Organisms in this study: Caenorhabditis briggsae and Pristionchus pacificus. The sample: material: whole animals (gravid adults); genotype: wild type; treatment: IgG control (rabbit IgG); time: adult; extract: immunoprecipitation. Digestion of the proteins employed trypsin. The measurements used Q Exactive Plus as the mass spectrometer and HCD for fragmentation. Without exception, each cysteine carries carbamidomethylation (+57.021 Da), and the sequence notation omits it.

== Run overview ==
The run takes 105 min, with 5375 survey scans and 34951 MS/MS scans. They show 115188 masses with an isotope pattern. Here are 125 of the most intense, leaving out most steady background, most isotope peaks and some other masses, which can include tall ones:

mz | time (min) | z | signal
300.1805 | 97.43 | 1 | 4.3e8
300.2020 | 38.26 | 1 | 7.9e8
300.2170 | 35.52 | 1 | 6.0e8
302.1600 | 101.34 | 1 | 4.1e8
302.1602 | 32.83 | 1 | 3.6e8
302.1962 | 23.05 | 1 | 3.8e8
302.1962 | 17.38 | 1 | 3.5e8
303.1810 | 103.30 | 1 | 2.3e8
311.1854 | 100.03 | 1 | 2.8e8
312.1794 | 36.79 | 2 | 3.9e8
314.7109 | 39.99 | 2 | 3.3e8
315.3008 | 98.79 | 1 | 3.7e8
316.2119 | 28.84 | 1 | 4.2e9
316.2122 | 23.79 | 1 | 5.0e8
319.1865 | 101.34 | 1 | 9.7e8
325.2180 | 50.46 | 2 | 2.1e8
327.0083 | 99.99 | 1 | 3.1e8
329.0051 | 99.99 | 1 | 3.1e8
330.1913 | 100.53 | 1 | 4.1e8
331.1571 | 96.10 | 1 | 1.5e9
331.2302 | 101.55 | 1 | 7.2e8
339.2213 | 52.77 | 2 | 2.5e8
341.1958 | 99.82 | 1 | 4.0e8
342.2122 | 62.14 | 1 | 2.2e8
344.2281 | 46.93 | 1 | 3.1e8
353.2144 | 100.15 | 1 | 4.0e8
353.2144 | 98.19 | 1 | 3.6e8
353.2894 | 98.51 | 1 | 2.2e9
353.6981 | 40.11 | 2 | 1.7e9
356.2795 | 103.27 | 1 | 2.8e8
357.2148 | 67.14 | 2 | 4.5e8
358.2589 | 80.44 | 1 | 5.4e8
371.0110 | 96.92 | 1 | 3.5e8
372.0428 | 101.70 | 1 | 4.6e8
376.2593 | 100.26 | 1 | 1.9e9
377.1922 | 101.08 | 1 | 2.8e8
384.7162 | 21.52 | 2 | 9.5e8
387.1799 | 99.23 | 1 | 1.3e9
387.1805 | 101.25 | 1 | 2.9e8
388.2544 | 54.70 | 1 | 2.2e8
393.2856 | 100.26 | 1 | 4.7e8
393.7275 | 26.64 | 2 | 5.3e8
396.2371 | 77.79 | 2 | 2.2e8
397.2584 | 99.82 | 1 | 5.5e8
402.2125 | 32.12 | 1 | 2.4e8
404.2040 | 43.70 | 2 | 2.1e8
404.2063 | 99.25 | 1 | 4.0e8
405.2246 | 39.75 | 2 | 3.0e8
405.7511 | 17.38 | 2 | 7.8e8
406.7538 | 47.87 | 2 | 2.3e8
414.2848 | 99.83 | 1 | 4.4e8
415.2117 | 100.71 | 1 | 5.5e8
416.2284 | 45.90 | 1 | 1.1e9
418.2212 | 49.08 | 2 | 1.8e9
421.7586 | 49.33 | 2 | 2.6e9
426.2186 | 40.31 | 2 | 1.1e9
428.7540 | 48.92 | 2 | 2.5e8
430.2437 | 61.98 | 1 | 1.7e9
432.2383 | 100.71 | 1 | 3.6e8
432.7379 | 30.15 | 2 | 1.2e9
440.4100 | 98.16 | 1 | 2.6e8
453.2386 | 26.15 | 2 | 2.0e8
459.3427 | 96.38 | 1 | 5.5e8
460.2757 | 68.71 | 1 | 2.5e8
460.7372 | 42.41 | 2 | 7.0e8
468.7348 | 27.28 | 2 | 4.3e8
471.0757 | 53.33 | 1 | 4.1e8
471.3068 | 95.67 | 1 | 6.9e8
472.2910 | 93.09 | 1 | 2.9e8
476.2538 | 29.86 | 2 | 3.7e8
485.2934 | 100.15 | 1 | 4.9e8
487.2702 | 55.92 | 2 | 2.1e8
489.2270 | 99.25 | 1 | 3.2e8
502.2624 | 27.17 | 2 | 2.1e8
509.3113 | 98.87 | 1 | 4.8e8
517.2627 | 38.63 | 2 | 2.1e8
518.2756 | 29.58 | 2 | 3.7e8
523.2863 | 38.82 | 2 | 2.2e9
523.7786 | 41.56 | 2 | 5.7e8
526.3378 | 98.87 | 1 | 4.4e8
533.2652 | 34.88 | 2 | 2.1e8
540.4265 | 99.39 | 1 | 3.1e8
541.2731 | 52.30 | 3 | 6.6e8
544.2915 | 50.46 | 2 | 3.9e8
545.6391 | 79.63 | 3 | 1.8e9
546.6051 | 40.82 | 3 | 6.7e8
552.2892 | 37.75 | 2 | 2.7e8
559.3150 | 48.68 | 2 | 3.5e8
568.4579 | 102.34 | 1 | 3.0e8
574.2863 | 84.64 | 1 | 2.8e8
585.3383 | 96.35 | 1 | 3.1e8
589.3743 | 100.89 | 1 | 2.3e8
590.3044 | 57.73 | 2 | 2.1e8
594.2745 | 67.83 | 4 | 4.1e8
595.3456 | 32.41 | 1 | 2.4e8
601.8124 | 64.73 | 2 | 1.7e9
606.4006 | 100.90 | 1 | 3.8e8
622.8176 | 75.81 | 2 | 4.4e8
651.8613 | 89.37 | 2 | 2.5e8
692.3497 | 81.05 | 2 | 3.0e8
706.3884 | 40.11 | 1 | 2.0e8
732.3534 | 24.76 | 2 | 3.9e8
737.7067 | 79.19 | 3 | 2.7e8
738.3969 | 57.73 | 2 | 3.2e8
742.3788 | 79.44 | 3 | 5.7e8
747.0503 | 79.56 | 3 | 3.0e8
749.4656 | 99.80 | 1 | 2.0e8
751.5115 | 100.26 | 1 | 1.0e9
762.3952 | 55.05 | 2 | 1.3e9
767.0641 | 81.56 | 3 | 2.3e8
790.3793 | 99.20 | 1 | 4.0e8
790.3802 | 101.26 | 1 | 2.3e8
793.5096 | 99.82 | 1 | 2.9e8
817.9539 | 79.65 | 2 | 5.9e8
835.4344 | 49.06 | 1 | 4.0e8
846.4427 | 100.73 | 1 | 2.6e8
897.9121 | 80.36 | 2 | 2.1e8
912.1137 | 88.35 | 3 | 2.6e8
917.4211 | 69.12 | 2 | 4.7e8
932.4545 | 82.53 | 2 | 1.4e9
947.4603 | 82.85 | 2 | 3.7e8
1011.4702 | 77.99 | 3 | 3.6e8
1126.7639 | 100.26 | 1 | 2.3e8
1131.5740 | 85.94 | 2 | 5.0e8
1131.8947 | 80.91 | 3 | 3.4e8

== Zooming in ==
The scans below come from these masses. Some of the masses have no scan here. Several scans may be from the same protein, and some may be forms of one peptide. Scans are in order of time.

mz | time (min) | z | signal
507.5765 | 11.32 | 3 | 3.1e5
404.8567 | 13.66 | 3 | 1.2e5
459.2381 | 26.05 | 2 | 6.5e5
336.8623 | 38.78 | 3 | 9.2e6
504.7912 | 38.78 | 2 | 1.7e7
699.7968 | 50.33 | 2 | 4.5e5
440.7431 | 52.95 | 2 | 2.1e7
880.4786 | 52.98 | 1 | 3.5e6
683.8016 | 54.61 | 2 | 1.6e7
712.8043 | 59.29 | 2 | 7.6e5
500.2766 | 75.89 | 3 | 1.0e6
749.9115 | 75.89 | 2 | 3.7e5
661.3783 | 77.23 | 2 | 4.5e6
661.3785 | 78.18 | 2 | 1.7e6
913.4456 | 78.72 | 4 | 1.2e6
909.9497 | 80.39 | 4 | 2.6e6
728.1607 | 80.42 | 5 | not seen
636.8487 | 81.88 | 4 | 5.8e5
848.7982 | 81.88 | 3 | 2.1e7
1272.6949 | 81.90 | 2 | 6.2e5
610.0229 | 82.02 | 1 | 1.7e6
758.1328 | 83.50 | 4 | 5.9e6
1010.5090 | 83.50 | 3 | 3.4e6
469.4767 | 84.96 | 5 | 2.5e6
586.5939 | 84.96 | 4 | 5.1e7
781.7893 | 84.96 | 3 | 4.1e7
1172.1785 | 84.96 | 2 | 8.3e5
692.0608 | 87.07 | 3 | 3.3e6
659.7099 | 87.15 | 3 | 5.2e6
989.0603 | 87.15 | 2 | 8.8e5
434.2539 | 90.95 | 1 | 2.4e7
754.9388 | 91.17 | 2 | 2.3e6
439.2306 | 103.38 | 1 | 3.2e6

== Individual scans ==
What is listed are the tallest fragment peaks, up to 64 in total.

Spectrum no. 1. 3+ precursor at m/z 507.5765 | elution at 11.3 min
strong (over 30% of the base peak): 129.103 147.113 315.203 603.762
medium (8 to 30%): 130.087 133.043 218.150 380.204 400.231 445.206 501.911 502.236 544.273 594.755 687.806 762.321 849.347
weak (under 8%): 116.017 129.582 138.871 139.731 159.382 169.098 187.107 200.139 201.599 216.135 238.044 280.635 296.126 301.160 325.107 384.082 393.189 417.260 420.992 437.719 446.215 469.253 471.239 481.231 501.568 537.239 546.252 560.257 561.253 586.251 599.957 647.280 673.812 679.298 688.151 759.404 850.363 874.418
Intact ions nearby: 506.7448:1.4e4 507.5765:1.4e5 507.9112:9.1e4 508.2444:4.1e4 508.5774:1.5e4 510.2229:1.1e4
Identified fragments: y1 +K 147.113, y2 +A 218.150, y3 +P 315.203, y5 +ND 544.273, y7 +SK 759.404, y7++ 380.204, y8 +D 874.418, y8++ 437.719, y9++ +S 481.231, y10++ +C 561.253, b3 +RGS 301.160, b4 +V 400.231, b5 +C 560.257, b5++ 280.635, b7 +SD 762.321, b8 +S 849.347, b10++ +KN 546.252, b11++ +D 603.762, b13++ +PA 687.806, y1-H2O 129.103, y1-NH3 130.087, y2-H2O 200.139, y13-H2O++ 673.812, b10-H2O++ 537.239, b11-H2O++ 594.755, b13-NH3++ 679.298, prec-H2O+++ 501.568, internal-PA 169.098, internal-SV 187.107, internal-SK 216.135, internal-DSKN 445.206, imm. C(cam) 133.043
Putative peptide: RGSVCSDSKNDPAK
ID confidence: confident, 99%

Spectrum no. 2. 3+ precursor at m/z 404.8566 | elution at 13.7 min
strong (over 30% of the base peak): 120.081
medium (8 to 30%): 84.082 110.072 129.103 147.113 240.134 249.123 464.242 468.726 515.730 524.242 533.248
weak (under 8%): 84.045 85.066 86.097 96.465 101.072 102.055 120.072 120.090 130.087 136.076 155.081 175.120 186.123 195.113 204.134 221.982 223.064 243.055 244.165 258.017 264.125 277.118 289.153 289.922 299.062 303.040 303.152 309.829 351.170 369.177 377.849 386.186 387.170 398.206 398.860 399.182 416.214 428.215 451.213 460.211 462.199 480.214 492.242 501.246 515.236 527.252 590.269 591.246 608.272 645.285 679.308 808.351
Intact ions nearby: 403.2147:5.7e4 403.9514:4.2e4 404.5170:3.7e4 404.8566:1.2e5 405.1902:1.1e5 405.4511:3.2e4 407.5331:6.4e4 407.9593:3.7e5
Identified fragments: y1 +K 147.113, y2 +G 204.134, y3 +M(ox) 351.170, y4 +E 480.214, y5 +Q 608.272, y6 +A 679.308, y7 +E 808.351, y8++ +K 468.726, y9++ +E 533.248, b2 +FE 277.118, b5++ +KEA 303.152, y1-H2O 129.103, y1-NH3 130.087, y2-H2O 186.123, y4-CH4SO 416.214, y4-H2O 462.199, y5-NH3 591.246, y8-NH3++ 460.211, y9-CH4SO++ 501.246, y9-H2O++ 524.242, a2 249.123, prec-NH3+++ 399.182, imm. E-H2O 84.045, imm. K-NH3 84.082, imm. Q 101.072, imm. E 102.055, imm. F 120.081
Putative peptide: FEKEAQEM(ox)GK
ID confidence: confident, 99%

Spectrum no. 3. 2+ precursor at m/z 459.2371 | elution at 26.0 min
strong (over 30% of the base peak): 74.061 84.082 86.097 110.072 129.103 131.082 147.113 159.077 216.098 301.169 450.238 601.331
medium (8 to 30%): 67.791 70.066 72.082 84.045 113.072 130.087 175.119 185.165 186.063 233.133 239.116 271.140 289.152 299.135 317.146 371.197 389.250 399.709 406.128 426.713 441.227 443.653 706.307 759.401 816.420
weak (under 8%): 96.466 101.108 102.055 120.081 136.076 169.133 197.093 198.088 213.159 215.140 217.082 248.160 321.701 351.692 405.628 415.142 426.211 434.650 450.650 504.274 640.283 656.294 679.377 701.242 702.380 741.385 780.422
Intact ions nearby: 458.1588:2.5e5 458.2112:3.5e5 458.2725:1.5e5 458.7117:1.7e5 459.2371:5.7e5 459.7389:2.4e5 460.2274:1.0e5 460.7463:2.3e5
Identified fragments: y1 +R 175.119, y3 +TL 389.250, y4 +D 504.274, y5 +P 601.331, y5++ 301.169, y6 +T 702.380, y6++ 351.692, y7 +G 759.401, y8 +G 816.420, b2 +TG 159.077, b3 +G 216.098, b4 +T 317.146, y7-H2O 741.385, y7-H2O++ 371.197, y8-H2O++ 399.709, b3-H2O 198.088, b4-H2O 299.135, a1 74.061, a2 131.082, a4 289.152, internal-TL 215.140, internal-DT 217.082, imm. P 70.066, imm. L/I 86.097
Putative peptide: TGGTPDTLR
ID confidence: confident, 99%

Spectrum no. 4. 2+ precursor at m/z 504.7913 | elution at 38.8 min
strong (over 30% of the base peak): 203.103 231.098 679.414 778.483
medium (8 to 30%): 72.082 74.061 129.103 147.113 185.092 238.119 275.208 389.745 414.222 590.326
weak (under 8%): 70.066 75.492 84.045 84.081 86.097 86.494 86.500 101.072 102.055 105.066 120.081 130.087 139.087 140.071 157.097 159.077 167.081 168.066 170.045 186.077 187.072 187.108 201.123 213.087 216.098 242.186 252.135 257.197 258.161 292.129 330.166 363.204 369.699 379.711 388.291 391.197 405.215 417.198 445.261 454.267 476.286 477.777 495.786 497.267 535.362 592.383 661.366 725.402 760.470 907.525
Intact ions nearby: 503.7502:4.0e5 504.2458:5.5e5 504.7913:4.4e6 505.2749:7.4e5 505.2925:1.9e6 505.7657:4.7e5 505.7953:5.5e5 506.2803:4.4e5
Identified fragments: y1 +K 147.113, y2 +K 275.208, y3 +I 388.291, y4 +F 535.362, y5 +G 592.383, y6 +S 679.414, y7 +V 778.483, y7++ 389.745, y8 +E 907.525, y8++ 454.267, b2 +TE 231.098, b3 +V 330.166, b4 +S 417.198, y1-H2O 129.103, y1-NH3 130.087, y2-H2O 257.197, y7-H2O 760.470, y8-H2O++ 445.261, b2-H2O 213.087, a1 74.061, a2 203.103, prec-H2O++ 495.786, internal-VS 187.108, internal-IK 242.186, internal-SGF 292.129, internal-VSGF 391.197, internal-SGFI 405.215, imm. V 72.082, imm. E-H2O 84.045, imm. K-NH3 84.081, imm. L/I 86.097, imm. E 102.055, imm. F 120.081
Putative peptide: TEVSGFIKK
ID confidence: confident, 99%

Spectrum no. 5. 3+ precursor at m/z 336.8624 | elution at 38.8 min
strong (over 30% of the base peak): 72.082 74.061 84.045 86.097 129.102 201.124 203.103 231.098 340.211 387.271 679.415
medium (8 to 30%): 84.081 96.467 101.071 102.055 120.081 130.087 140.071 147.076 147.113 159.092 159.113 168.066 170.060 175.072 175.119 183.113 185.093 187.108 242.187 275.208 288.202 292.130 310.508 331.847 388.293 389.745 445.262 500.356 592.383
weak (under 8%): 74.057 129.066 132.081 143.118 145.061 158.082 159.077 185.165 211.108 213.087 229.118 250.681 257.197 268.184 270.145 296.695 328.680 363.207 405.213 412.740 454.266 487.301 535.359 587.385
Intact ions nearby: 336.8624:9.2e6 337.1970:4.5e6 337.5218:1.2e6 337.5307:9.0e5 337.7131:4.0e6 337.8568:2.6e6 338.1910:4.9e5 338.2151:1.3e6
Same neutral mass as scan 4, at another charge and at about the same time. The peaks in common include scan 4's y1, y2, y3, y4, y5, y6, y7++ and y8++.
Identified fragments: y1 +K 147.113, y1++ 74.061, y2 +K 275.208, y3 +I 388.293, y4 +F 535.359, y4++ 268.184, y5 +G 592.383, y5++ 296.695, y6 +S 679.415, y6++ 340.211, y7++ +V 389.745, y8++ +E 454.266, b2 +TE 231.098, y1-H2O 129.102, y1-NH3 130.087, y2-H2O 257.197, y8-H2O++ 445.262, b2-H2O 213.087, a2 203.103, internal-SG 145.061, internal-VS-CO 159.113, internal-VS 187.108, internal-EV-CO 201.124, internal-EV-H2O 211.108, internal-EV 229.118, internal-IK 242.187, internal-SGF 292.130, internal-SGFI 405.213, imm. V 72.082, imm. E-H2O 84.045, imm. K-NH3 84.081, imm. L/I 86.097, imm. E 102.055, imm. F 120.081
Putative peptide: TEVSGFIKK
ID confidence: confident, 99%

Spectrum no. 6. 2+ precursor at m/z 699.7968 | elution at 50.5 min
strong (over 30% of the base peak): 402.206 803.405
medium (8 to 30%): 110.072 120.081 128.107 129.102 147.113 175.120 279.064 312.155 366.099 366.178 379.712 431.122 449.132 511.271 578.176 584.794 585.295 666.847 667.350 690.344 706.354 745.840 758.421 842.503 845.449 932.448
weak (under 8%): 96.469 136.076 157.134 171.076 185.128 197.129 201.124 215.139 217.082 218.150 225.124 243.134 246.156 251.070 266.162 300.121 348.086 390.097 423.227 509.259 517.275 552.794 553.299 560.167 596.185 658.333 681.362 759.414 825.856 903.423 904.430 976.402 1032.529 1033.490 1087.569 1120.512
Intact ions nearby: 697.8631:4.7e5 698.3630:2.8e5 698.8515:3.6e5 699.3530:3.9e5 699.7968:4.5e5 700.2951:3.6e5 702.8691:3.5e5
Identified fragments: y1 +R 175.120, y2 +A 246.156, y6 706.354, y7 +P 803.405, y7++ 402.206, y8 +E 932.448, y9 +T 1033.490, y10 +S 1120.512, b2 +M(diox)D 279.064, b3 +S 366.099, b5 +TE 596.185, b3-H2O 348.086, b4-H2O 449.132, b5-H2O 578.176, a2 251.070, imm. F 120.081
Putative peptide: M(diox)DSTEPPFSEAR
ID confidence: probable, 85%

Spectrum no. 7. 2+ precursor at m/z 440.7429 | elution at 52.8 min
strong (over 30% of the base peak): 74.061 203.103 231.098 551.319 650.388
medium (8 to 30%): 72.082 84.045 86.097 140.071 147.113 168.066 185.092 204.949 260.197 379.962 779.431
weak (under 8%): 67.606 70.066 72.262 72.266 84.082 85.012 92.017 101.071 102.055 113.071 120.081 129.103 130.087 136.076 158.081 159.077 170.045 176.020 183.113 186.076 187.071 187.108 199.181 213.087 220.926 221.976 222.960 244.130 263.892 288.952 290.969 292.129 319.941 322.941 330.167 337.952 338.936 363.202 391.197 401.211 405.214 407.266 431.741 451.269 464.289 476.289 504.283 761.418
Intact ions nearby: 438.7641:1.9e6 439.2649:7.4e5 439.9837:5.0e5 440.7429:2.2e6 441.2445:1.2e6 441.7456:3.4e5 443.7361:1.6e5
Relative to scan 5, this peptide measures about 128.09 Da lighter. Shared peaks include scan 5's b2 and y1. Shifted by that mass: scan 5's y3 to 260.197 (y2 here), y4 to 407.266 (y3 here), y5 to 464.289 (y4 here), y6 to 551.319 (y5 here).
Identified fragments: y1 +K 147.113, y2 +I 260.197, y3 +F 407.266, y4 +G 464.289, y5 +S 551.319, y6 +V 650.388, y7 +E 779.431, b2 +TE 231.098, b3 +V 330.167, y1-H2O 129.103, y1-NH3 130.087, y7-H2O 761.418, b2-H2O 213.087, a1 74.061, a2 203.103, prec-H2O++ 431.741, internal-VS 187.108, internal-VSG 244.130, internal-SGF 292.129, internal-VSGF 391.197, internal-SGFI 405.214, imm. V 72.082, imm. E-H2O 84.045, imm. K-NH3 84.082, imm. L/I 86.097, imm. E 102.055, imm. F 120.081
Putative peptide: TEVSGFIK
ID confidence: confident, 99%

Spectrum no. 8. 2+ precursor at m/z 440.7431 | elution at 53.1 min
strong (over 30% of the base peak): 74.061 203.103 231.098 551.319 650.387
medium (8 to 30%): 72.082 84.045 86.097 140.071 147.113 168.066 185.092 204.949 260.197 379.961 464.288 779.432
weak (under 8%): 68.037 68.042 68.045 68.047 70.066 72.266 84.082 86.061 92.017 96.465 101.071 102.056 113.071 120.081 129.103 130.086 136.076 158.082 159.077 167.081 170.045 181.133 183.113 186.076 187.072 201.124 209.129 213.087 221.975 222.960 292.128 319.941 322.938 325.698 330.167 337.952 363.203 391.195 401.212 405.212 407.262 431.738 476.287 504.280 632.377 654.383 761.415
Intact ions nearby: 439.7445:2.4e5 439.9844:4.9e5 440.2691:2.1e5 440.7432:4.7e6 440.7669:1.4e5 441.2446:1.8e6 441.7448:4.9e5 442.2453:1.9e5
The same precursor as scan 7 and at about the same time. Recurring here: scan 7's b3, y1, y2, y3, y4, y5, y6 and y7.
Identified fragments: y1 +K 147.113, y2 +I 260.197, y3 +F 407.262, y4 +G 464.288, y5 +S 551.319, y6 +V 650.387, y6++ 325.698, y7 +E 779.432, b2 +TE 231.098, b3 +V 330.167, y1-H2O 129.103, y1-NH3 130.086, y6-H2O 632.377, y7-H2O 761.415, b2-H2O 213.087, a1 74.061, a2 203.103, prec-H2O++ 431.738, internal-SGF 292.128, internal-VSGF 391.195, internal-SGFI 405.212, imm. V 72.082, imm. E-H2O 84.045, imm. K-NH3 84.082, imm. L/I 86.097, imm. E 102.056, imm. F 120.081
Putative peptide: TEVSGFIK
ID confidence: confident, 99%

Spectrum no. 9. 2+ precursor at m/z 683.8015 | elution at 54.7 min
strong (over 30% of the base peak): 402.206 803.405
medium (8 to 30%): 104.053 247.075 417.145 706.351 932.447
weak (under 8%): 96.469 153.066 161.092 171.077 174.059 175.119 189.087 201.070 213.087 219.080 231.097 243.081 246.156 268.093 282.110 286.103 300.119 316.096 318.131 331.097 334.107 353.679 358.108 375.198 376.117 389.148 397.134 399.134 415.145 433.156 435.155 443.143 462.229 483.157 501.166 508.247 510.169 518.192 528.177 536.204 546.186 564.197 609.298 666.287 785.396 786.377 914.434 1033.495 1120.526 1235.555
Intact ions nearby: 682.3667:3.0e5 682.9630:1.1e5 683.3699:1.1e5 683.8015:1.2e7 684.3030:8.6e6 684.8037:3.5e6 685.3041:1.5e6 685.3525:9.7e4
Relative to scan 6, this peptide measures about 31.99 Da lighter. The peaks in common include scan 6's y1, y2, y6, y7, y7++, y8, y9 and y10. Shifted by that mass: that scan's b2 to 247.075, b3 to 334.107, b5 to 564.197.
Identified fragments: y1 +R 175.119, y2 +A 246.156, y3 +E 375.198, y4 +S 462.229, y5 +F 609.298, y6 +P 706.351, y6++ 353.679, y7 +P 803.405, y7++ 402.206, y8 +E 932.447, y9 +T 1033.495, y10 +S 1120.526, y11 +D 1235.555, b2 +MD 247.075, b3 +S 334.107, b4 +T 435.155, b5 +E 564.197, y7-H2O 785.396, y7-NH3 786.377, y8-H2O 914.434, y9-H2O++ 508.247, b3-H2O 316.096, b4-H2O 417.145, b5-H2O 546.186, a2 219.080, a5 536.204, internal-ST-CO 161.092, internal-ST-H2O 171.077, internal-ST 189.087, internal-TE-H2O 213.087, internal-TE 231.097, internal-STE-H2O 300.119, internal-STE 318.131, internal-DSTE 433.156, imm. M 104.053
Putative peptide: MDSTEPPFSEAR
ID confidence: confident, 99%

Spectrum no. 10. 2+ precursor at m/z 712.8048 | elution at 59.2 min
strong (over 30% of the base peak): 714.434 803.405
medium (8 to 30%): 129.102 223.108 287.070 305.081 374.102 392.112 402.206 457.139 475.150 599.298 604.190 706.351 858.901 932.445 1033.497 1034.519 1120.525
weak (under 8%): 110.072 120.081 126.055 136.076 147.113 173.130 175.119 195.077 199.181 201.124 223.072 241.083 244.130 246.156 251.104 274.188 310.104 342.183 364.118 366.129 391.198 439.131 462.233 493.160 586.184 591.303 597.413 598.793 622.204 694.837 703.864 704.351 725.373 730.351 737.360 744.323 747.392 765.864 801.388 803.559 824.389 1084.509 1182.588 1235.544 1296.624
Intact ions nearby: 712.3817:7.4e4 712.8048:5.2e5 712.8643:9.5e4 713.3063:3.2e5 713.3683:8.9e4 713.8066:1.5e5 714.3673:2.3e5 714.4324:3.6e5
Against scan 9, the neutral mass is about 58.01 Da heavier. The peaks in common include that scan's y4, y6, y7, y7++, y8, y9, y10 and y11. Moved by the same mass: that scan's b2 to 305.081, b3 to 392.112, b4 to 493.160, b5 to 622.204.
Identified fragments: y1 +R 175.119, y2 +A 246.156, y4 +SE 462.233, y6 +PF 706.351, y7 +P 803.405, y7++ 402.206, y8 +E 932.445, y9 +T 1033.497, y10 +S 1120.525, y11 +D 1235.544, b2 +(ac)-M(ox)D 305.081, b3 +S 392.112, b4 +T 493.160, b5 +E 622.204, b2-CH4SO 241.083, b2-H2O 287.070, b3-H2O 374.102, b4-H2O 475.150, b5-H2O 604.190, a3 364.118, internal-PPF 342.183, imm. F 120.081
Putative peptide: (ac)-M(ox)DSTEPPFSEAR
ID confidence: probable, 90%

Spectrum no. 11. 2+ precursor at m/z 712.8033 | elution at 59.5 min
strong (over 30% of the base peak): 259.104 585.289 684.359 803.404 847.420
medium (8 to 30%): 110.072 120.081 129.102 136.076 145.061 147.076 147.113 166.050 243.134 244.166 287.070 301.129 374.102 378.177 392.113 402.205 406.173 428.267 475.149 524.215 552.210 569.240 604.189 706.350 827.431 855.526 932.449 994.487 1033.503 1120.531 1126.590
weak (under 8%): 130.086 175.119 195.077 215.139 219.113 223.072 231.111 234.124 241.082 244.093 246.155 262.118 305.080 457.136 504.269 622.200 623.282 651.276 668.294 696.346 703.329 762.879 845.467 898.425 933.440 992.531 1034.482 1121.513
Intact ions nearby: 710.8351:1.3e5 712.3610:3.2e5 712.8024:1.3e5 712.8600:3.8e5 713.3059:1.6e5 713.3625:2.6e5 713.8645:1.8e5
The same precursor as scan 10 and at about the same time. Shared peaks include scan 10's y1, y2, y6, y7, y7++, y8, y9 and y10.
Identified fragments: y1 +R 175.119, y2 +A 246.155, y6 706.350, y7 +P 803.404, y7++ 402.205, y8 +E 932.449, y9 +T 1033.503, y10 +S 1120.531, b2 +(ac)-M(ox)D 305.080, b3 +S 392.113, b5 +TE 622.200, b2-CH4SO 241.082, b2-H2O 287.070, b3-H2O 374.102, b4-H2O 475.149, b5-H2O 604.189, imm. F 120.081
Putative peptide: (ac)-M(ox)DSTEPPFSEAR
ID confidence: likely, 70%

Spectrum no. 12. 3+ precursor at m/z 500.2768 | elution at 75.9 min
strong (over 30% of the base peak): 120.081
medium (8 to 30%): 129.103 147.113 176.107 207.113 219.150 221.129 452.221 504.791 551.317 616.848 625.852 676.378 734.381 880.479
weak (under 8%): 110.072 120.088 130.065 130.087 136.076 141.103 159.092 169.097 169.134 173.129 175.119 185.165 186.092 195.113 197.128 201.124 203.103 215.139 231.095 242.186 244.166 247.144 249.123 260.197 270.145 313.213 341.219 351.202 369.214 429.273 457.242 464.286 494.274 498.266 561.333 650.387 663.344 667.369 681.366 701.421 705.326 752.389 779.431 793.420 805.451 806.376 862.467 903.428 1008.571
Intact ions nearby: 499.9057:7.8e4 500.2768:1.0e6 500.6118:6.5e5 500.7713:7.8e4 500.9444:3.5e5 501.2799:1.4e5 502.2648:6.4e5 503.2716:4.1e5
Relative to scan 8, this peptide measures about 618.34 Da heavier. Recurring here: scan 8's y1, y2, y4, y5, y6 and y7.
Identified fragments: y1 +K 147.113, y2 +I 260.197, y4 +GF 464.286, y5 +S 551.317, y6 +V 650.387, y7 +E 779.431, y8 +T 880.479, y9 +K 1008.571, y9++ 504.791, y10++ +I 561.333, y11++ +E 625.852, y12++ +T 676.378, b2 +FT 249.123, y1-H2O 129.103, y1-NH3 130.087, y2-H2O 242.186, y8-H2O 862.467, y11-H2O++ 616.848, y12-H2O++ 667.369, a2 221.129, prec-H2O+++ 494.274, imm. F 120.081
Putative peptide: FTEIKTEVSGFIK
ID confidence: confident, 99%

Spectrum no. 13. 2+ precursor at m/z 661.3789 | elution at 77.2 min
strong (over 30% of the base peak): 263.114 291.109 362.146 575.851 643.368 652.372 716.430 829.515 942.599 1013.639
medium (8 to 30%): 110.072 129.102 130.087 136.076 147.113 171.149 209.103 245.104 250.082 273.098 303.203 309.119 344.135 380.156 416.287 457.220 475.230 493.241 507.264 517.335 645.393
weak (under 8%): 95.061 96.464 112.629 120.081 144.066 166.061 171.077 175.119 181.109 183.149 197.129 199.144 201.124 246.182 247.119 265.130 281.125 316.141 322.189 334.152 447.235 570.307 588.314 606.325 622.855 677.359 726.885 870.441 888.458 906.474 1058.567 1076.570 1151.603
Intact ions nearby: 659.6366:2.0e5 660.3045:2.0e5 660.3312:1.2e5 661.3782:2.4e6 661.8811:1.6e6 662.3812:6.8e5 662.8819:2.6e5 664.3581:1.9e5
Identified fragments: y1 +K 147.113, y2 +V 246.182, y3 +G 303.203, y4 +L 416.287, y5 +T 517.335, y6 +Q 645.393, y7 +A 716.430, y8 +L 829.515, y9 +L 942.599, y10 +A 1013.639, y11++ +H 575.851, b2 +(ac)-EH 309.119, b3 +A 380.156, b4 +L 493.241, b5 +L 606.325, b6 +A 677.359, b8 +QT 906.474, b10 +LG 1076.570, y1-H2O 129.102, y1-NH3 130.087, b2-H2O 291.109, b3-H2O 362.146, b4-H2O 475.230, b8-H2O 888.458, b10-H2O 1058.567, a1 144.066, a2 281.125, prec-H2O++ 652.372, internal-HA-CO 181.109, internal-HA 209.103, internal-HAL 322.189, imm. H 110.072
Putative peptide: (ac)-EHALLAQTLGVK
ID confidence: likely, 75%

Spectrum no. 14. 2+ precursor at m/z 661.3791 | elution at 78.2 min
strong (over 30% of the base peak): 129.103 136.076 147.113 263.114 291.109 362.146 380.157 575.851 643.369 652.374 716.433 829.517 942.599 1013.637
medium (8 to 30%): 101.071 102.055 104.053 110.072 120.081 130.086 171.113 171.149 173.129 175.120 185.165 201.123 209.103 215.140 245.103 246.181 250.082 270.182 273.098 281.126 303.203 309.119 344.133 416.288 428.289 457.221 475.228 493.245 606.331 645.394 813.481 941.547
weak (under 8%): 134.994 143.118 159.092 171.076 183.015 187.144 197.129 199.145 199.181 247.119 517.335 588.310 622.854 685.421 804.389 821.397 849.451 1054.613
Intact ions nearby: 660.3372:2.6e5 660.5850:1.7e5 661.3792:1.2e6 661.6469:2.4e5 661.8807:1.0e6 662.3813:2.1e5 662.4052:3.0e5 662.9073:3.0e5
Identified fragments: y1 +K 147.113, y2 +V 246.181, y3 +G 303.203, y4 +L 416.288, y5 +T 517.335, y6 +Q 645.394, y7 +A 716.433, y8 +L 829.517, y9 +L 942.599, y10 +A 1013.637, y11++ +H 575.851, b2 +(ac)-EH 309.119, b3 +A 380.157, b4 +L 493.245, b5 +L 606.331, y1-H2O 129.103, y1-NH3 130.086, b2-H2O 291.109, b3-H2O 362.146, b4-H2O 475.228, b5-H2O 588.310, a2 281.126, prec-H2O++ 652.374, internal-LG-CO 143.118, internal-LG 171.113, internal-TL-CO 187.144, internal-TL-H2O 197.129, internal-HA 209.103, internal-TL 215.140, internal-LGV 270.182, imm. Q 101.071, imm. E 102.055, imm. H 110.072
Putative peptide: (ac)-EHALLAQTLGVK
ID confidence: probable, 85%

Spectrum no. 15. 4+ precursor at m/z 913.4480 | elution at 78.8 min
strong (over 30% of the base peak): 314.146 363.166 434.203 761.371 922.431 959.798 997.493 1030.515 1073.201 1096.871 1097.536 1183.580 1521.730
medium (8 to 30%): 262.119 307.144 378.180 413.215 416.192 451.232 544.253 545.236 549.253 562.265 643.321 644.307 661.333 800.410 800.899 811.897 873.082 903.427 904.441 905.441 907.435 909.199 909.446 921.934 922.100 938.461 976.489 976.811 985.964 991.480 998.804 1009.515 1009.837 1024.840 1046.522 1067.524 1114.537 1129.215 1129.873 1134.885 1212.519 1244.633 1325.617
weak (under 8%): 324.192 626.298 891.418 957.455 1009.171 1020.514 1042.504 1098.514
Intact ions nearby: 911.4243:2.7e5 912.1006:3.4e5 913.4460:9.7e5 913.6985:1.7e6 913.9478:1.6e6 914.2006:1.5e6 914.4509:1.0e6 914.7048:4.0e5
Identified fragments: y2 +CK 307.144, y3 +A 378.180, y7 800.410, y9++ +CH 549.253, y10 +D 1212.519, y11 +L 1325.617, y13 +PV 1521.730, y13++ 761.371, y14++ +T 811.897, y16++ +GY 921.934, y17++ +A 957.455, y18++ +G 985.964, y19++ +I 1042.504, y22++ +PGQ 1183.580, y24+++ +NH 873.082, y25+++ +M(ox) 922.100, y26+++ +I 959.798, y27+++ +I 997.493, y28+++ +V 1030.515, y29+++ +Q 1073.201, y30+++ +A 1096.871, y31+++ +N 1134.885, b3 +TFN 363.166, b4 +A 434.203, b5 +Q 562.265, b6 +V 661.333, b11++ 643.321, y20-H2O++ 1097.536, b4-H2O 416.192, b5-H2O 544.253, b5-NH3 545.236, b6-NH3 644.307, prec-NH3++++ 909.199, internal-FN 262.119, internal-NAQ 314.146, internal-NAQV 413.215, prec-NH3++++ isotope 909.446, y25+++ isotope 922.431
Putative peptide: TFNAQVIIM(ox)NHPGQIGAGYTPVLDCHTAHIACK
ID confidence: confident, 99%

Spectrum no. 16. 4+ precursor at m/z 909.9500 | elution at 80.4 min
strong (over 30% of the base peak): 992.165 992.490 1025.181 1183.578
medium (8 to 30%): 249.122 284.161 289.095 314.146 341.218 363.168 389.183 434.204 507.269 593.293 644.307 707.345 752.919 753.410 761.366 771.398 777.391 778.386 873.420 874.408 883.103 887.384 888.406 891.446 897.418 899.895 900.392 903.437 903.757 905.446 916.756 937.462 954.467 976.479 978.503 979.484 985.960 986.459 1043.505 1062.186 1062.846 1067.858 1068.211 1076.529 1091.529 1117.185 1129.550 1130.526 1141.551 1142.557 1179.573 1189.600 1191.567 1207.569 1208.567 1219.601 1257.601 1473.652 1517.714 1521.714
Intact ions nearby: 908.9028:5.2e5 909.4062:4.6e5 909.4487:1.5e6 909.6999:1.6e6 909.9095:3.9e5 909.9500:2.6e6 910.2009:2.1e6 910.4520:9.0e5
Identified fragments: y8 937.462, y13 1521.714, y13++ 761.366, y18++ 985.960, y22++ 1183.578, y25+++ +MNH 916.756, y26+++ +I 954.467, y27+++ +I 992.165, y28+++ +V 1025.181, y29+++ +Q 1067.858, y30+++ +A 1091.529, y31+++ +N 1129.550, b2 +TF 249.122, b3 +N 363.168, b4 +A 434.204, b27+++ 979.484, b6-NH3 644.307, internal-NAQ 314.146, internal-QVI 341.218, y18++ isotope 986.459
Putative peptide: TFNAQVIIMNHPGQIGAGYTPVLDCHTAHIACK at M+2
ID confidence: likely, 80%
Alternative assignments: TFNAQVIIMN(deam)HPGQIGAGYTPVLDCHTAHIACK at M+1, unlikely, 5%
Either deamidation, or the instrument picked a heavier isotope.

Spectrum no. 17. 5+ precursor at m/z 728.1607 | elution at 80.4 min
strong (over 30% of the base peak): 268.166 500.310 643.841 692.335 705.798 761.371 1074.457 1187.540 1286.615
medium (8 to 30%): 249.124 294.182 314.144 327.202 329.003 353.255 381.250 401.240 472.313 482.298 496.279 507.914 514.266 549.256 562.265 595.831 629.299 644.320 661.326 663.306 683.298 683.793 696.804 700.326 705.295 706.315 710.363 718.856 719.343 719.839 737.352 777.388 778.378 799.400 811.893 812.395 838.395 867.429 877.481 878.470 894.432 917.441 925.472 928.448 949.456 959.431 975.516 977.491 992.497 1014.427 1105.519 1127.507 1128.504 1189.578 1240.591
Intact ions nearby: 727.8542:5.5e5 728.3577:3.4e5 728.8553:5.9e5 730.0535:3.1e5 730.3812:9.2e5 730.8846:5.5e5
Identified fragments: y9++ 549.256, y11++ +LD 663.306, y13++ +PV 761.371, y13+++ 507.914, y14++ +T 811.893, b2 +TF 249.124, b5 +NAQ 562.265, b6 +V 661.326, b18++ 925.472, y14++ isotope 812.395
Putative peptide: TFNAQVIIMNHPGQIGAGYTPVLDCHTAHIACK at M+2
ID confidence: likely, 80%

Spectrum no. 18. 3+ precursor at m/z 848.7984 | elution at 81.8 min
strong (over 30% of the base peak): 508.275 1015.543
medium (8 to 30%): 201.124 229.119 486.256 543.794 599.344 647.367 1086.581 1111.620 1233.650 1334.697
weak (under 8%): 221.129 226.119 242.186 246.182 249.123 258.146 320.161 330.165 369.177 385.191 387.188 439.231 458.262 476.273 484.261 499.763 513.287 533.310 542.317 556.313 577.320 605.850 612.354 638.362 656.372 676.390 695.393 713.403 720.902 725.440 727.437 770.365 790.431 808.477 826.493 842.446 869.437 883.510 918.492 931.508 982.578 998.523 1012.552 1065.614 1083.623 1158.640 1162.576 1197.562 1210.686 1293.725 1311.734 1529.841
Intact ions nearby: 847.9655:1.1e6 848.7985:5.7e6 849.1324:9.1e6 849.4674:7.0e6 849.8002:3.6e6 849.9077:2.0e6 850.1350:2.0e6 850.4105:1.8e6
Identified fragments: y2 +VK 246.182, y4 +TE 476.273, y5 +T 577.320, y6 +V 676.390, y7 +N 790.431, y8 +Q 918.492, y9 +P 1015.543, y9++ 508.275, y10 +A 1086.581, y10++ 543.794, y11 +F 1233.650, y12 +T 1334.697, y22++ 1158.640, b2 +VE 229.119, b3 +T 330.165, b4 +G 387.188, b5 +V 486.256, b6 +I 599.344, b7 +K 727.437, b10 +PGM 1012.552, b11 +V 1111.620, b11++ 556.313, b12 +V 1210.686, b12++ 605.850, b13 +T 1311.734, b13++ 656.372, b15 +FA 1529.841, y4-H2O 458.262, y9-NH3 998.523, y9-NH3++ 499.763, b4-H2O 369.177, b13-H2O 1293.725, b13-H2O++ 647.367, b14-H2O++ 720.902, a2 201.124, a11 1083.623, internal-TF-CO 221.129, internal-PQ 226.119, internal-IK 242.186, internal-TF 249.123, internal-TGV 258.146, internal-TFA 320.161, internal-PGMV 385.191, internal-PQNV 439.231, internal-PGMVV 484.261
Putative peptide: VETGVIKPGMVVTFAPQNVTTEVK
ID confidence: confident, 99%

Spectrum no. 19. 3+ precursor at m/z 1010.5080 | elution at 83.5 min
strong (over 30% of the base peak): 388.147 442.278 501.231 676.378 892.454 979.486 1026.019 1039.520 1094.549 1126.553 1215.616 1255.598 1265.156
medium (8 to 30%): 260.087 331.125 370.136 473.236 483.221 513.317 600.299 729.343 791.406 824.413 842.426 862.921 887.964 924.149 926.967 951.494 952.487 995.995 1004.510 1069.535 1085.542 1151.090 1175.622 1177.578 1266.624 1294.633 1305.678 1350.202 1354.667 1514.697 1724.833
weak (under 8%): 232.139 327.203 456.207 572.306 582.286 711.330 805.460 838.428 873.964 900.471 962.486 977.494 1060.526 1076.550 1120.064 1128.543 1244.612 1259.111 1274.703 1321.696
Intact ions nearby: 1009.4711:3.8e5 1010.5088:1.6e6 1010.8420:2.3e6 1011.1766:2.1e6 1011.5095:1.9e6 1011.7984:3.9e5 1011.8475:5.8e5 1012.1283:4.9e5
Identified fragments: y2 +GR 232.139, y4 +PL 442.278, y5 +A 513.317, y6 +Y 676.378, y7 +D 791.406, y8 +T 892.454, y9 +F 1039.520, y10 +S 1126.553, y11 +E 1255.598, y12 +V 1354.667, y13 +C 1514.697, y15 +PL 1724.833, y15++ 862.921, y16++ +K 926.967, y17++ +T 977.494, y18++ +P 1026.019, y19++ +H 1094.549, y20++ +L 1151.090, y21++ +E 1215.616, y22++ +V 1265.156, y23++ +I 1321.696, y24++ +G 1350.202, y25+++ +A 924.149, y26+++ +D 962.486, b3 +SGD 260.087, b4 +A 331.125, b5 +G 388.147, b6 +I 501.231, b7 +V 600.299, b8 +E 729.343, b9 +L 842.426, b10 +H 979.486, b11 +P 1076.550, b12 +T 1177.578, b13 +K 1305.678, b16++ +PLC 838.428, b17++ +V 887.964, b18++ +E 952.487, b19++ +S 995.995, b20++ +F 1069.535, b21++ +T 1120.064, b23++ +DY 1259.111, b24++ +A 1294.633, y19-H2O++ 1085.542, b5-H2O 370.136, b6-H2O 483.221, b7-H2O 582.286, b8-H2O 711.330, b9-H2O 824.413, b20-H2O++ 1060.526, a6 473.236, a7 572.306, a10 951.494, prec-H2O+++ 1004.510, internal-PTK 327.203
Putative peptide: SGDAGIVELHPTKPLCVESFTDYAPLGR
ID confidence: confident, 99%

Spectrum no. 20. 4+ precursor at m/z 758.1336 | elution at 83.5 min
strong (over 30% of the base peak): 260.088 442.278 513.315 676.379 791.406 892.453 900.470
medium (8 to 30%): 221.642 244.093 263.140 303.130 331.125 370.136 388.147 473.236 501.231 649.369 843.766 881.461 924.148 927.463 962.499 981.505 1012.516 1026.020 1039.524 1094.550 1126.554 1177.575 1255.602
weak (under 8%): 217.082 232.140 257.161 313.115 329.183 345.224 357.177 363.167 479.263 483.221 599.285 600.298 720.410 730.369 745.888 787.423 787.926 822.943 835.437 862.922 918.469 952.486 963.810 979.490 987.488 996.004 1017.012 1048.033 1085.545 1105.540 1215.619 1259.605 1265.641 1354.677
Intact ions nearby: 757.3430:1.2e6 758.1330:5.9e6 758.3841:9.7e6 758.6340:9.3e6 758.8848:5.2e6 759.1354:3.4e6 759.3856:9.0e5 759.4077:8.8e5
The same neutral mass as scan 19, in a different charge state and at about the same time. The peaks in common include scan 19's y11, y12, y15++, y18++, y19++, y21++, y25+++ and y26+++.
Identified fragments: y2 +GR 232.140, y3 +L 345.224, y4 +P 442.278, y4++ 221.642, y5 +A 513.315, y5++ 257.161, y6 +Y 676.379, y7 +D 791.406, y8 +T 892.453, y9 +F 1039.524, y10 +S 1126.554, y11 +E 1255.602, y12 +V 1354.677, y15++ +PLC 862.922, y18++ +PTK 1026.020, y19++ +H 1094.550, y21++ +EL 1215.619, y22+++ +V 843.766, y23+++ +I 881.461, y24+++ +G 900.470, y25+++ +A 924.148, y26+++ +D 962.499, y27+++ +G 981.505, b3 +SGD 260.088, b4 +A 331.125, b5 +G 388.147, b6 +I 501.231, b7 +V 600.298, b10 +ELH 979.490, b18++ 952.486, b19++ +S 996.004, y18-H2O++ 1017.012, y19-H2O++ 1085.545, b4-H2O 313.115, b5-H2O 370.136, b6-H2O 483.221, b19-NH3++ 987.488, a4 303.130, a6 473.236, internal-ES 217.082, internal-GDA 244.093, internal-DAGI 357.177, internal-VELH 479.263, internal-PLCVE 599.285
Putative peptide: SGDAGIVELHPTKPLCVESFTDYAPLGR
ID confidence: confident, 99%

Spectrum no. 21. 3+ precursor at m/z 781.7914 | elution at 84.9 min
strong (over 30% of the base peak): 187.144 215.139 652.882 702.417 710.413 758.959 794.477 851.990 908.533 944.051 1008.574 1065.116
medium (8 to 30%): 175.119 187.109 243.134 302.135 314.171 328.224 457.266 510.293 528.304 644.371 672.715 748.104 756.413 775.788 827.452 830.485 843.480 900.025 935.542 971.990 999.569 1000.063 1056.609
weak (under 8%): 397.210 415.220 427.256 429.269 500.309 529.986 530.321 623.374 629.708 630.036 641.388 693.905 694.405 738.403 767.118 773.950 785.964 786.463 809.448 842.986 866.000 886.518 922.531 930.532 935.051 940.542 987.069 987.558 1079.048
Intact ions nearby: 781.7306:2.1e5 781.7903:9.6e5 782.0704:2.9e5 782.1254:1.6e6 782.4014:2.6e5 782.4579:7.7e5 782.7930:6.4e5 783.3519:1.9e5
Identified fragments: y1 +R 175.119, y7++ 427.256, y11++ 652.882, y12++ +V 702.417, y13++ +I 758.959, y14++ +A 794.477, y15++ +D 851.990, y16++ +L 908.533, y17++ +A 944.051, y18++ +E 1008.574, y18+++ 672.715, y19++ +L 1065.116, y19+++ 710.413, y20+++ +L 748.104, b2 +TL 215.139, b3 +L 328.224, b4 +E 457.266, b5 +A 528.304, b6 +L 641.388, b7 +D 756.413, b8 +A 827.452, b9 +I 940.542, y11-NH3++ 644.371, y12-NH3++ 693.905, y14-NH3++ 785.964, y15-H2O++ 842.986, y15-NH3++ 843.480, y16-NH3++ 900.025, y17-H2O++ 935.051, y17-NH3++ 935.542, y18-H2O++ 999.569, y18-NH3++ 1000.063, y19-NH3++ 1056.609, b5-H2O 510.293, b6-H2O 623.374, b7-H2O 738.403, b8-H2O 809.448, b9-H2O 922.531, a2 187.144, a4 429.269, a5 500.309, prec-H2O+++ 775.788, internal-LE 243.134, internal-LEA 314.171, y12-NH3++ isotope 694.405, y14-NH3++ isotope 786.463
Putative peptide: TLLEALDAIVPPTRPTNRPLR
ID confidence: confident, 99%

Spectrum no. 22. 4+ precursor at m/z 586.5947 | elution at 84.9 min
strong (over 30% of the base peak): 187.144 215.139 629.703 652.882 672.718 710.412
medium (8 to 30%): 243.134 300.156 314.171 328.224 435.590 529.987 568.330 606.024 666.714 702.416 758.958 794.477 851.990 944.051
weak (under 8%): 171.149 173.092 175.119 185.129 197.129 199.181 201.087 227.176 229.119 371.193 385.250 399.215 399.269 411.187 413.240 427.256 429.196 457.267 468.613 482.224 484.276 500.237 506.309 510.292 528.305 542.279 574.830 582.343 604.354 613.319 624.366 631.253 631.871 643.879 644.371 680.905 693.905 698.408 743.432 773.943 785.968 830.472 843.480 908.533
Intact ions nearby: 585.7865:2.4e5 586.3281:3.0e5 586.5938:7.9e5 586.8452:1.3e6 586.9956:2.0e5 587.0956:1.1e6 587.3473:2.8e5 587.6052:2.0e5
The same neutral mass as scan 21, in a different charge state and at about the same time. Shared peaks include that scan's y12++, y13++, y14++, y15++, y16++, y17++, y18+++ and y19+++.
Identified fragments: y1 +R 175.119, y7++ 427.256, y10++ +PTR 604.354, y11++ +P 652.882, y11+++ 435.590, y12++ +V 702.416, y12+++ 468.613, y13++ +I 758.958, y13+++ 506.309, y14++ +A 794.477, y14+++ 529.987, y15++ +D 851.990, y15+++ 568.330, y16++ +L 908.533, y16+++ 606.024, y17++ +A 944.051, y17+++ 629.703, y18+++ +E 672.718, y19+++ +L 710.412, b2 +TL 215.139, b3 +L 328.224, b4 +E 457.267, b5 +A 528.305, y11-H2O++ 643.879, y11-NH3++ 644.371, y12-NH3++ 693.905, y14-NH3++ 785.968, y15-NH3++ 843.480, b2-H2O 197.129, b5-H2O 510.292, a2 187.144, prec-NH3++++ 582.343, internal-EA-CO 173.092, internal-AL 185.129, internal-LL-CO 199.181, internal-EA 201.087, internal-LL 227.176, internal-LD 229.119, internal-LE 243.134, internal-ALD 300.156, internal-LEA 314.171, internal-ALDA 371.193, internal-LDAI 413.240, internal-EALD 429.196
Putative peptide: TLLEALDAIVPPTRPTNRPLR
ID confidence: confident, 99%

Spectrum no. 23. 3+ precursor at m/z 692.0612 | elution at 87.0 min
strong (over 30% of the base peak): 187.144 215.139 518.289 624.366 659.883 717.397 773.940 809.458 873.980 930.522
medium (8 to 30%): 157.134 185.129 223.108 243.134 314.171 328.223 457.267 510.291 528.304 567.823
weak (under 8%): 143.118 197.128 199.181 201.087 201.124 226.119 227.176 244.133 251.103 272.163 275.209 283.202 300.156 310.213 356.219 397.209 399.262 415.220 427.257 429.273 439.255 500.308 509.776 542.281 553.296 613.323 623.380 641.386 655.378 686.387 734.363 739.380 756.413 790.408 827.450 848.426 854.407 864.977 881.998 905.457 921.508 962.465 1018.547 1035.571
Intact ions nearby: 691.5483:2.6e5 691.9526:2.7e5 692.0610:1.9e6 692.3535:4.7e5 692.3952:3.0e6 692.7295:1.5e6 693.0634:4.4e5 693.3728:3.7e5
Compared with scan 22, the neutral mass is about 269.19 Da lighter. Recurring here: scan 22's b2, b3, b4 and b5. Shifted by that mass, divided by the ion's charge: scan 22's y11++ to 518.289 (y9++ here), y12++ to 567.823 (y10++ here), y13++ to 624.366 (y11++ here), y14++ to 659.883 (y12++ here), y15++ to 717.397 (y13++ here).
Identified fragments: y4++ 244.133, y9 1035.571, y9++ 518.289, y10++ +V 567.823, y11++ +I 624.366, y12++ +A 659.883, y13++ +D 717.397, y14++ +L 773.940, y15++ +A 809.458, y16++ +E 873.980, y17++ +L 930.522, b2 +TL 215.139, b3 +L 328.223, b4 +E 457.267, b5 +A 528.304, b6 +L 641.386, b7 +D 756.413, b8 +A 827.450, y9-NH3 1018.547, y9-NH3++ 509.776, y16-H2O++ 864.977, b2-H2O 197.128, b3-H2O 310.213, b4-H2O 439.255, b5-H2O 510.291, b6-H2O 623.380, a2 187.144, a4 429.273, a5 500.308, prec-NH3+++ 686.387, internal-AL-CO 157.134, internal-AL 185.129, internal-LL-CO 199.181, internal-EA 201.087, internal-LL 227.176, internal-LE 243.134, internal-ALD 300.156, internal-LEA 314.171, internal-LLE 356.219, internal-LLEA 427.257
Putative peptide: TLLEALDAIVPPTRPTNRP
ID confidence: confident, 99%

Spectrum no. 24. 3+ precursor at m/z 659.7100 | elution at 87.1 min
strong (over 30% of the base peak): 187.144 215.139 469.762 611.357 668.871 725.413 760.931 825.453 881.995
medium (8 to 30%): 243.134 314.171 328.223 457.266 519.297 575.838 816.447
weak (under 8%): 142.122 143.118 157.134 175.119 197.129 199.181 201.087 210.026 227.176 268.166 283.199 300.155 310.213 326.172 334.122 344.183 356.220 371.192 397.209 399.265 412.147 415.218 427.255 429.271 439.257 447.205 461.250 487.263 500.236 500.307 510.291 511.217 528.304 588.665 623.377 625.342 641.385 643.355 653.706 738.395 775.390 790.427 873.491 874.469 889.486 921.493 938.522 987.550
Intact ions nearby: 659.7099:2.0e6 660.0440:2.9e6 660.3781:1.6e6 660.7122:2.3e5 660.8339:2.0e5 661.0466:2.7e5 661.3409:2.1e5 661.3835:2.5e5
Against scan 23, the neutral mass is about 97.05 Da lighter. The peaks in common include that scan's b2, b3, b4, b5 and b6. Shifted by that mass, divided by the ion's charge: that scan's y9 to 938.522 (y8 here), y9++ to 469.762 (y8++ here), y10++ to 519.297 (y9++ here), y11++ to 575.838 (y10++ here), y12++ to 611.357 (y11++ here).
Identified fragments: y1 +R 175.119, y4 +PTN 487.263, y8 938.522, y8++ 469.762, y9++ +V 519.297, y10++ +I 575.838, y11++ +A 611.357, y12++ +D 668.871, y13++ +L 725.413, y14++ +A 760.931, y15++ +E 825.453, y16++ +L 881.995, b2 +TL 215.139, b3 +L 328.223, b4 +E 457.266, b5 +A 528.304, b6 +L 641.385, y8-NH3 921.493, y8-NH3++ 461.250, y15-H2O++ 816.447, b2-H2O 197.129, b3-H2O 310.213, b4-H2O 439.257, b5-H2O 510.291, b6-H2O 623.377, a2 187.144, a4 429.271, a5 500.307, prec-H2O+++ 653.706, internal-LL-CO 199.181, internal-EA 201.087, internal-LL 227.176, internal-LE 243.134, internal-ALD 300.155, internal-LEA 314.171, internal-LLE 356.220, internal-ALDA 371.192, internal-LLEA 427.255
Putative peptide: TLLEALDAIVPPTRPTNR
ID confidence: confident, 99%

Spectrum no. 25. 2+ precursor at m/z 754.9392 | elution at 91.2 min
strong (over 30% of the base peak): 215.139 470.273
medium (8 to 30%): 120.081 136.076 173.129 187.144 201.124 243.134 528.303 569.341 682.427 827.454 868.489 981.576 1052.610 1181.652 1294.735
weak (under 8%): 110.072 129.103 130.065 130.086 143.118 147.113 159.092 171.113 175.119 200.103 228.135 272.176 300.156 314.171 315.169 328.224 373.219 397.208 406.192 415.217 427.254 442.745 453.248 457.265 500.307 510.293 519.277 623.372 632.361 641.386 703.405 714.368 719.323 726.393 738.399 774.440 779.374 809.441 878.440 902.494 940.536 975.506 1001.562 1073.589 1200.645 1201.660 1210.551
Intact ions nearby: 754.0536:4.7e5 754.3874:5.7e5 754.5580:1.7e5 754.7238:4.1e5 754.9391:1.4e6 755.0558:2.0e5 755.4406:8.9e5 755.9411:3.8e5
Compared with scan 24, this peptide measures about 468.24 Da lighter. Recurring here: that scan's b2, b3, b4, b5, b6 and y1. Shifted by that mass: scan 24's y8 to 470.273 (y4 here).
Identified fragments: y1 +R 175.119, y3 +PT 373.219, y4 +P 470.273, y5 +V 569.341, y6 +I 682.427, y8 +DA 868.489, y9 +L 981.576, y10 +A 1052.610, y11 +E 1181.652, y12 +L 1294.735, b2 +TL 215.139, b3 +L 328.224, b4 +E 457.265, b5 +A 528.303, b6 +L 641.386, b8 +DA 827.454, b9 +I 940.536, y4-NH3 453.248, b5-H2O 510.293, b6-H2O 623.372, b7-H2O 738.399, b8-H2O 809.441, a2 187.144, a5 500.307, internal-LE 243.134, internal-ALD 300.156, internal-LEA 314.171, internal-LLEA 427.254
Putative peptide: TLLEALDAIVPPTR
ID confidence: confident, 99%

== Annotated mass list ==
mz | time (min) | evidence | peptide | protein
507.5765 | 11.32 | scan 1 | RGSVCSDSKNDPAK | Eef-1A.1 (A0A2A6BV15)
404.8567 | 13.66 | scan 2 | FEKEAQEM(ox)GK | Eef-1A.1 (A0A2A6BV15)
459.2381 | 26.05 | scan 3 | TGGTPDTLR | Eef-1A.1 (A0A2A6BV15)
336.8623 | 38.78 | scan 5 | TEVSGFIKK | Eef-1A.1 (A0A2A6BV15)
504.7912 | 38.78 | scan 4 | TEVSGFIKK | Eef-1A.1 (A0A2A6BV15)
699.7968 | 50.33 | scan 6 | M(diox)DSTEPPFSEAR | Eef-1A.1 (A0A2A6BV15)
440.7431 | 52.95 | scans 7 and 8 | TEVSGFIK | Eef-1A.1 (A0A2A6BV15)
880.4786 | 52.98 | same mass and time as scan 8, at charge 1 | TEVSGFIK | Eef-1A.1 (A0A2A6BV15)
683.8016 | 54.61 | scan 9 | MDSTEPPFSEAR | Eef-1A.1 (A0A2A6BV15)
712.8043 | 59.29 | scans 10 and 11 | (ac)-M(ox)DSTEPPFSEAR | Eef-1A.1 (A0A2A6BV15)
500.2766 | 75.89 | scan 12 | FTEIKTEVSGFIK | Eef-1A.1 (A0A2A6BV15)
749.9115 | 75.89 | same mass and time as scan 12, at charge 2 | FTEIKTEVSGFIK | Eef-1A.1 (A0A2A6BV15)
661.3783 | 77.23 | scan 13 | (ac)-EHALLAQTLGVK (uncertain) | Eef-1A.1 (A0A2A6BV15), if the peptide is right
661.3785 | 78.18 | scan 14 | (ac)-EHALLAQTLGVK | Eef-1A.1 (A0A2A6BV15)
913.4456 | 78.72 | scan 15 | TFNAQVIIM(ox)NHPGQIGAGYTPVLDCHTAHIACK | Eef-1A.1 (A0A2A6BV15)
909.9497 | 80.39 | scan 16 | TFNAQVIIMNHPGQIGAGYTPVLDCHTAHIACK at M+2 (uncertain) | Eef-1A.1 (A0A2A6BV15)
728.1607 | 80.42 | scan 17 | TFNAQVIIMNHPGQIGAGYTPVLDCHTAHIACK at M+2 (uncertain) | Eef-1A.1 (A0A2A6BV15), if the peptide is right
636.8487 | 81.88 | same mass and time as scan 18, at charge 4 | VETGVIKPGMVVTFAPQNVTTEVK | Eef-1A.1 (A0A2A6BV15)
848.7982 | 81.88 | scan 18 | VETGVIKPGMVVTFAPQNVTTEVK | Eef-1A.1 (A0A2A6BV15)
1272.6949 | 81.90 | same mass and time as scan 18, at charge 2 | VETGVIKPGMVVTFAPQNVTTEVK | Eef-1A.1 (A0A2A6BV15)
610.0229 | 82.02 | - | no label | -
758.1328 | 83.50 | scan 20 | SGDAGIVELHPTKPLCVESFTDYAPLGR | Eef-1A.1 (A0A2A6BV15)
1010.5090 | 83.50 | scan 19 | SGDAGIVELHPTKPLCVESFTDYAPLGR | Eef-1A.1 (A0A2A6BV15)
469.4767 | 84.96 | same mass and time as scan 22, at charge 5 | TLLEALDAIVPPTRPTNRPLR | Eef-1A.1 (A0A2A6BV15)
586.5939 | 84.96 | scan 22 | TLLEALDAIVPPTRPTNRPLR | Eef-1A.1 (A0A2A6BV15)
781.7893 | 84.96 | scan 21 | TLLEALDAIVPPTRPTNRPLR | Eef-1A.1 (A0A2A6BV15)
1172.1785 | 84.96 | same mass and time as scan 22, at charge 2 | TLLEALDAIVPPTRPTNRPLR | Eef-1A.1 (A0A2A6BV15)
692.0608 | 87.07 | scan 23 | TLLEALDAIVPPTRPTNRP | Eef-1A.1 (A0A2A6BV15)
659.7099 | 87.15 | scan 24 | TLLEALDAIVPPTRPTNR | Eef-1A.1 (A0A2A6BV15)
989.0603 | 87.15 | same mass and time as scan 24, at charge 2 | TLLEALDAIVPPTRPTNR | Eef-1A.1 (A0A2A6BV15)
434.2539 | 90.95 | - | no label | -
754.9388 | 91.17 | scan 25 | TLLEALDAIVPPTR | Eef-1A.1 (A0A2A6BV15)
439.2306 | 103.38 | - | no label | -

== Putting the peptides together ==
- Scans 1, 2, 3, 4, 5, 6, 7, 8, 9, 10, 12, 14, 15, 16, 18, 19, 20, 21, 22, 23, 24 and 25: 15 peptides of Eef-1A.1 (WBGene00115723, A0A2A6BV15, Pristionchus pacificus). These scans cover residues 55-64, 148-159, 168-193, 240-260, 280-303, 335-348, 352-384, 409-436 and 1157-1165 of its 1379 residues. Scans 11, 13 and 17 may belong here too.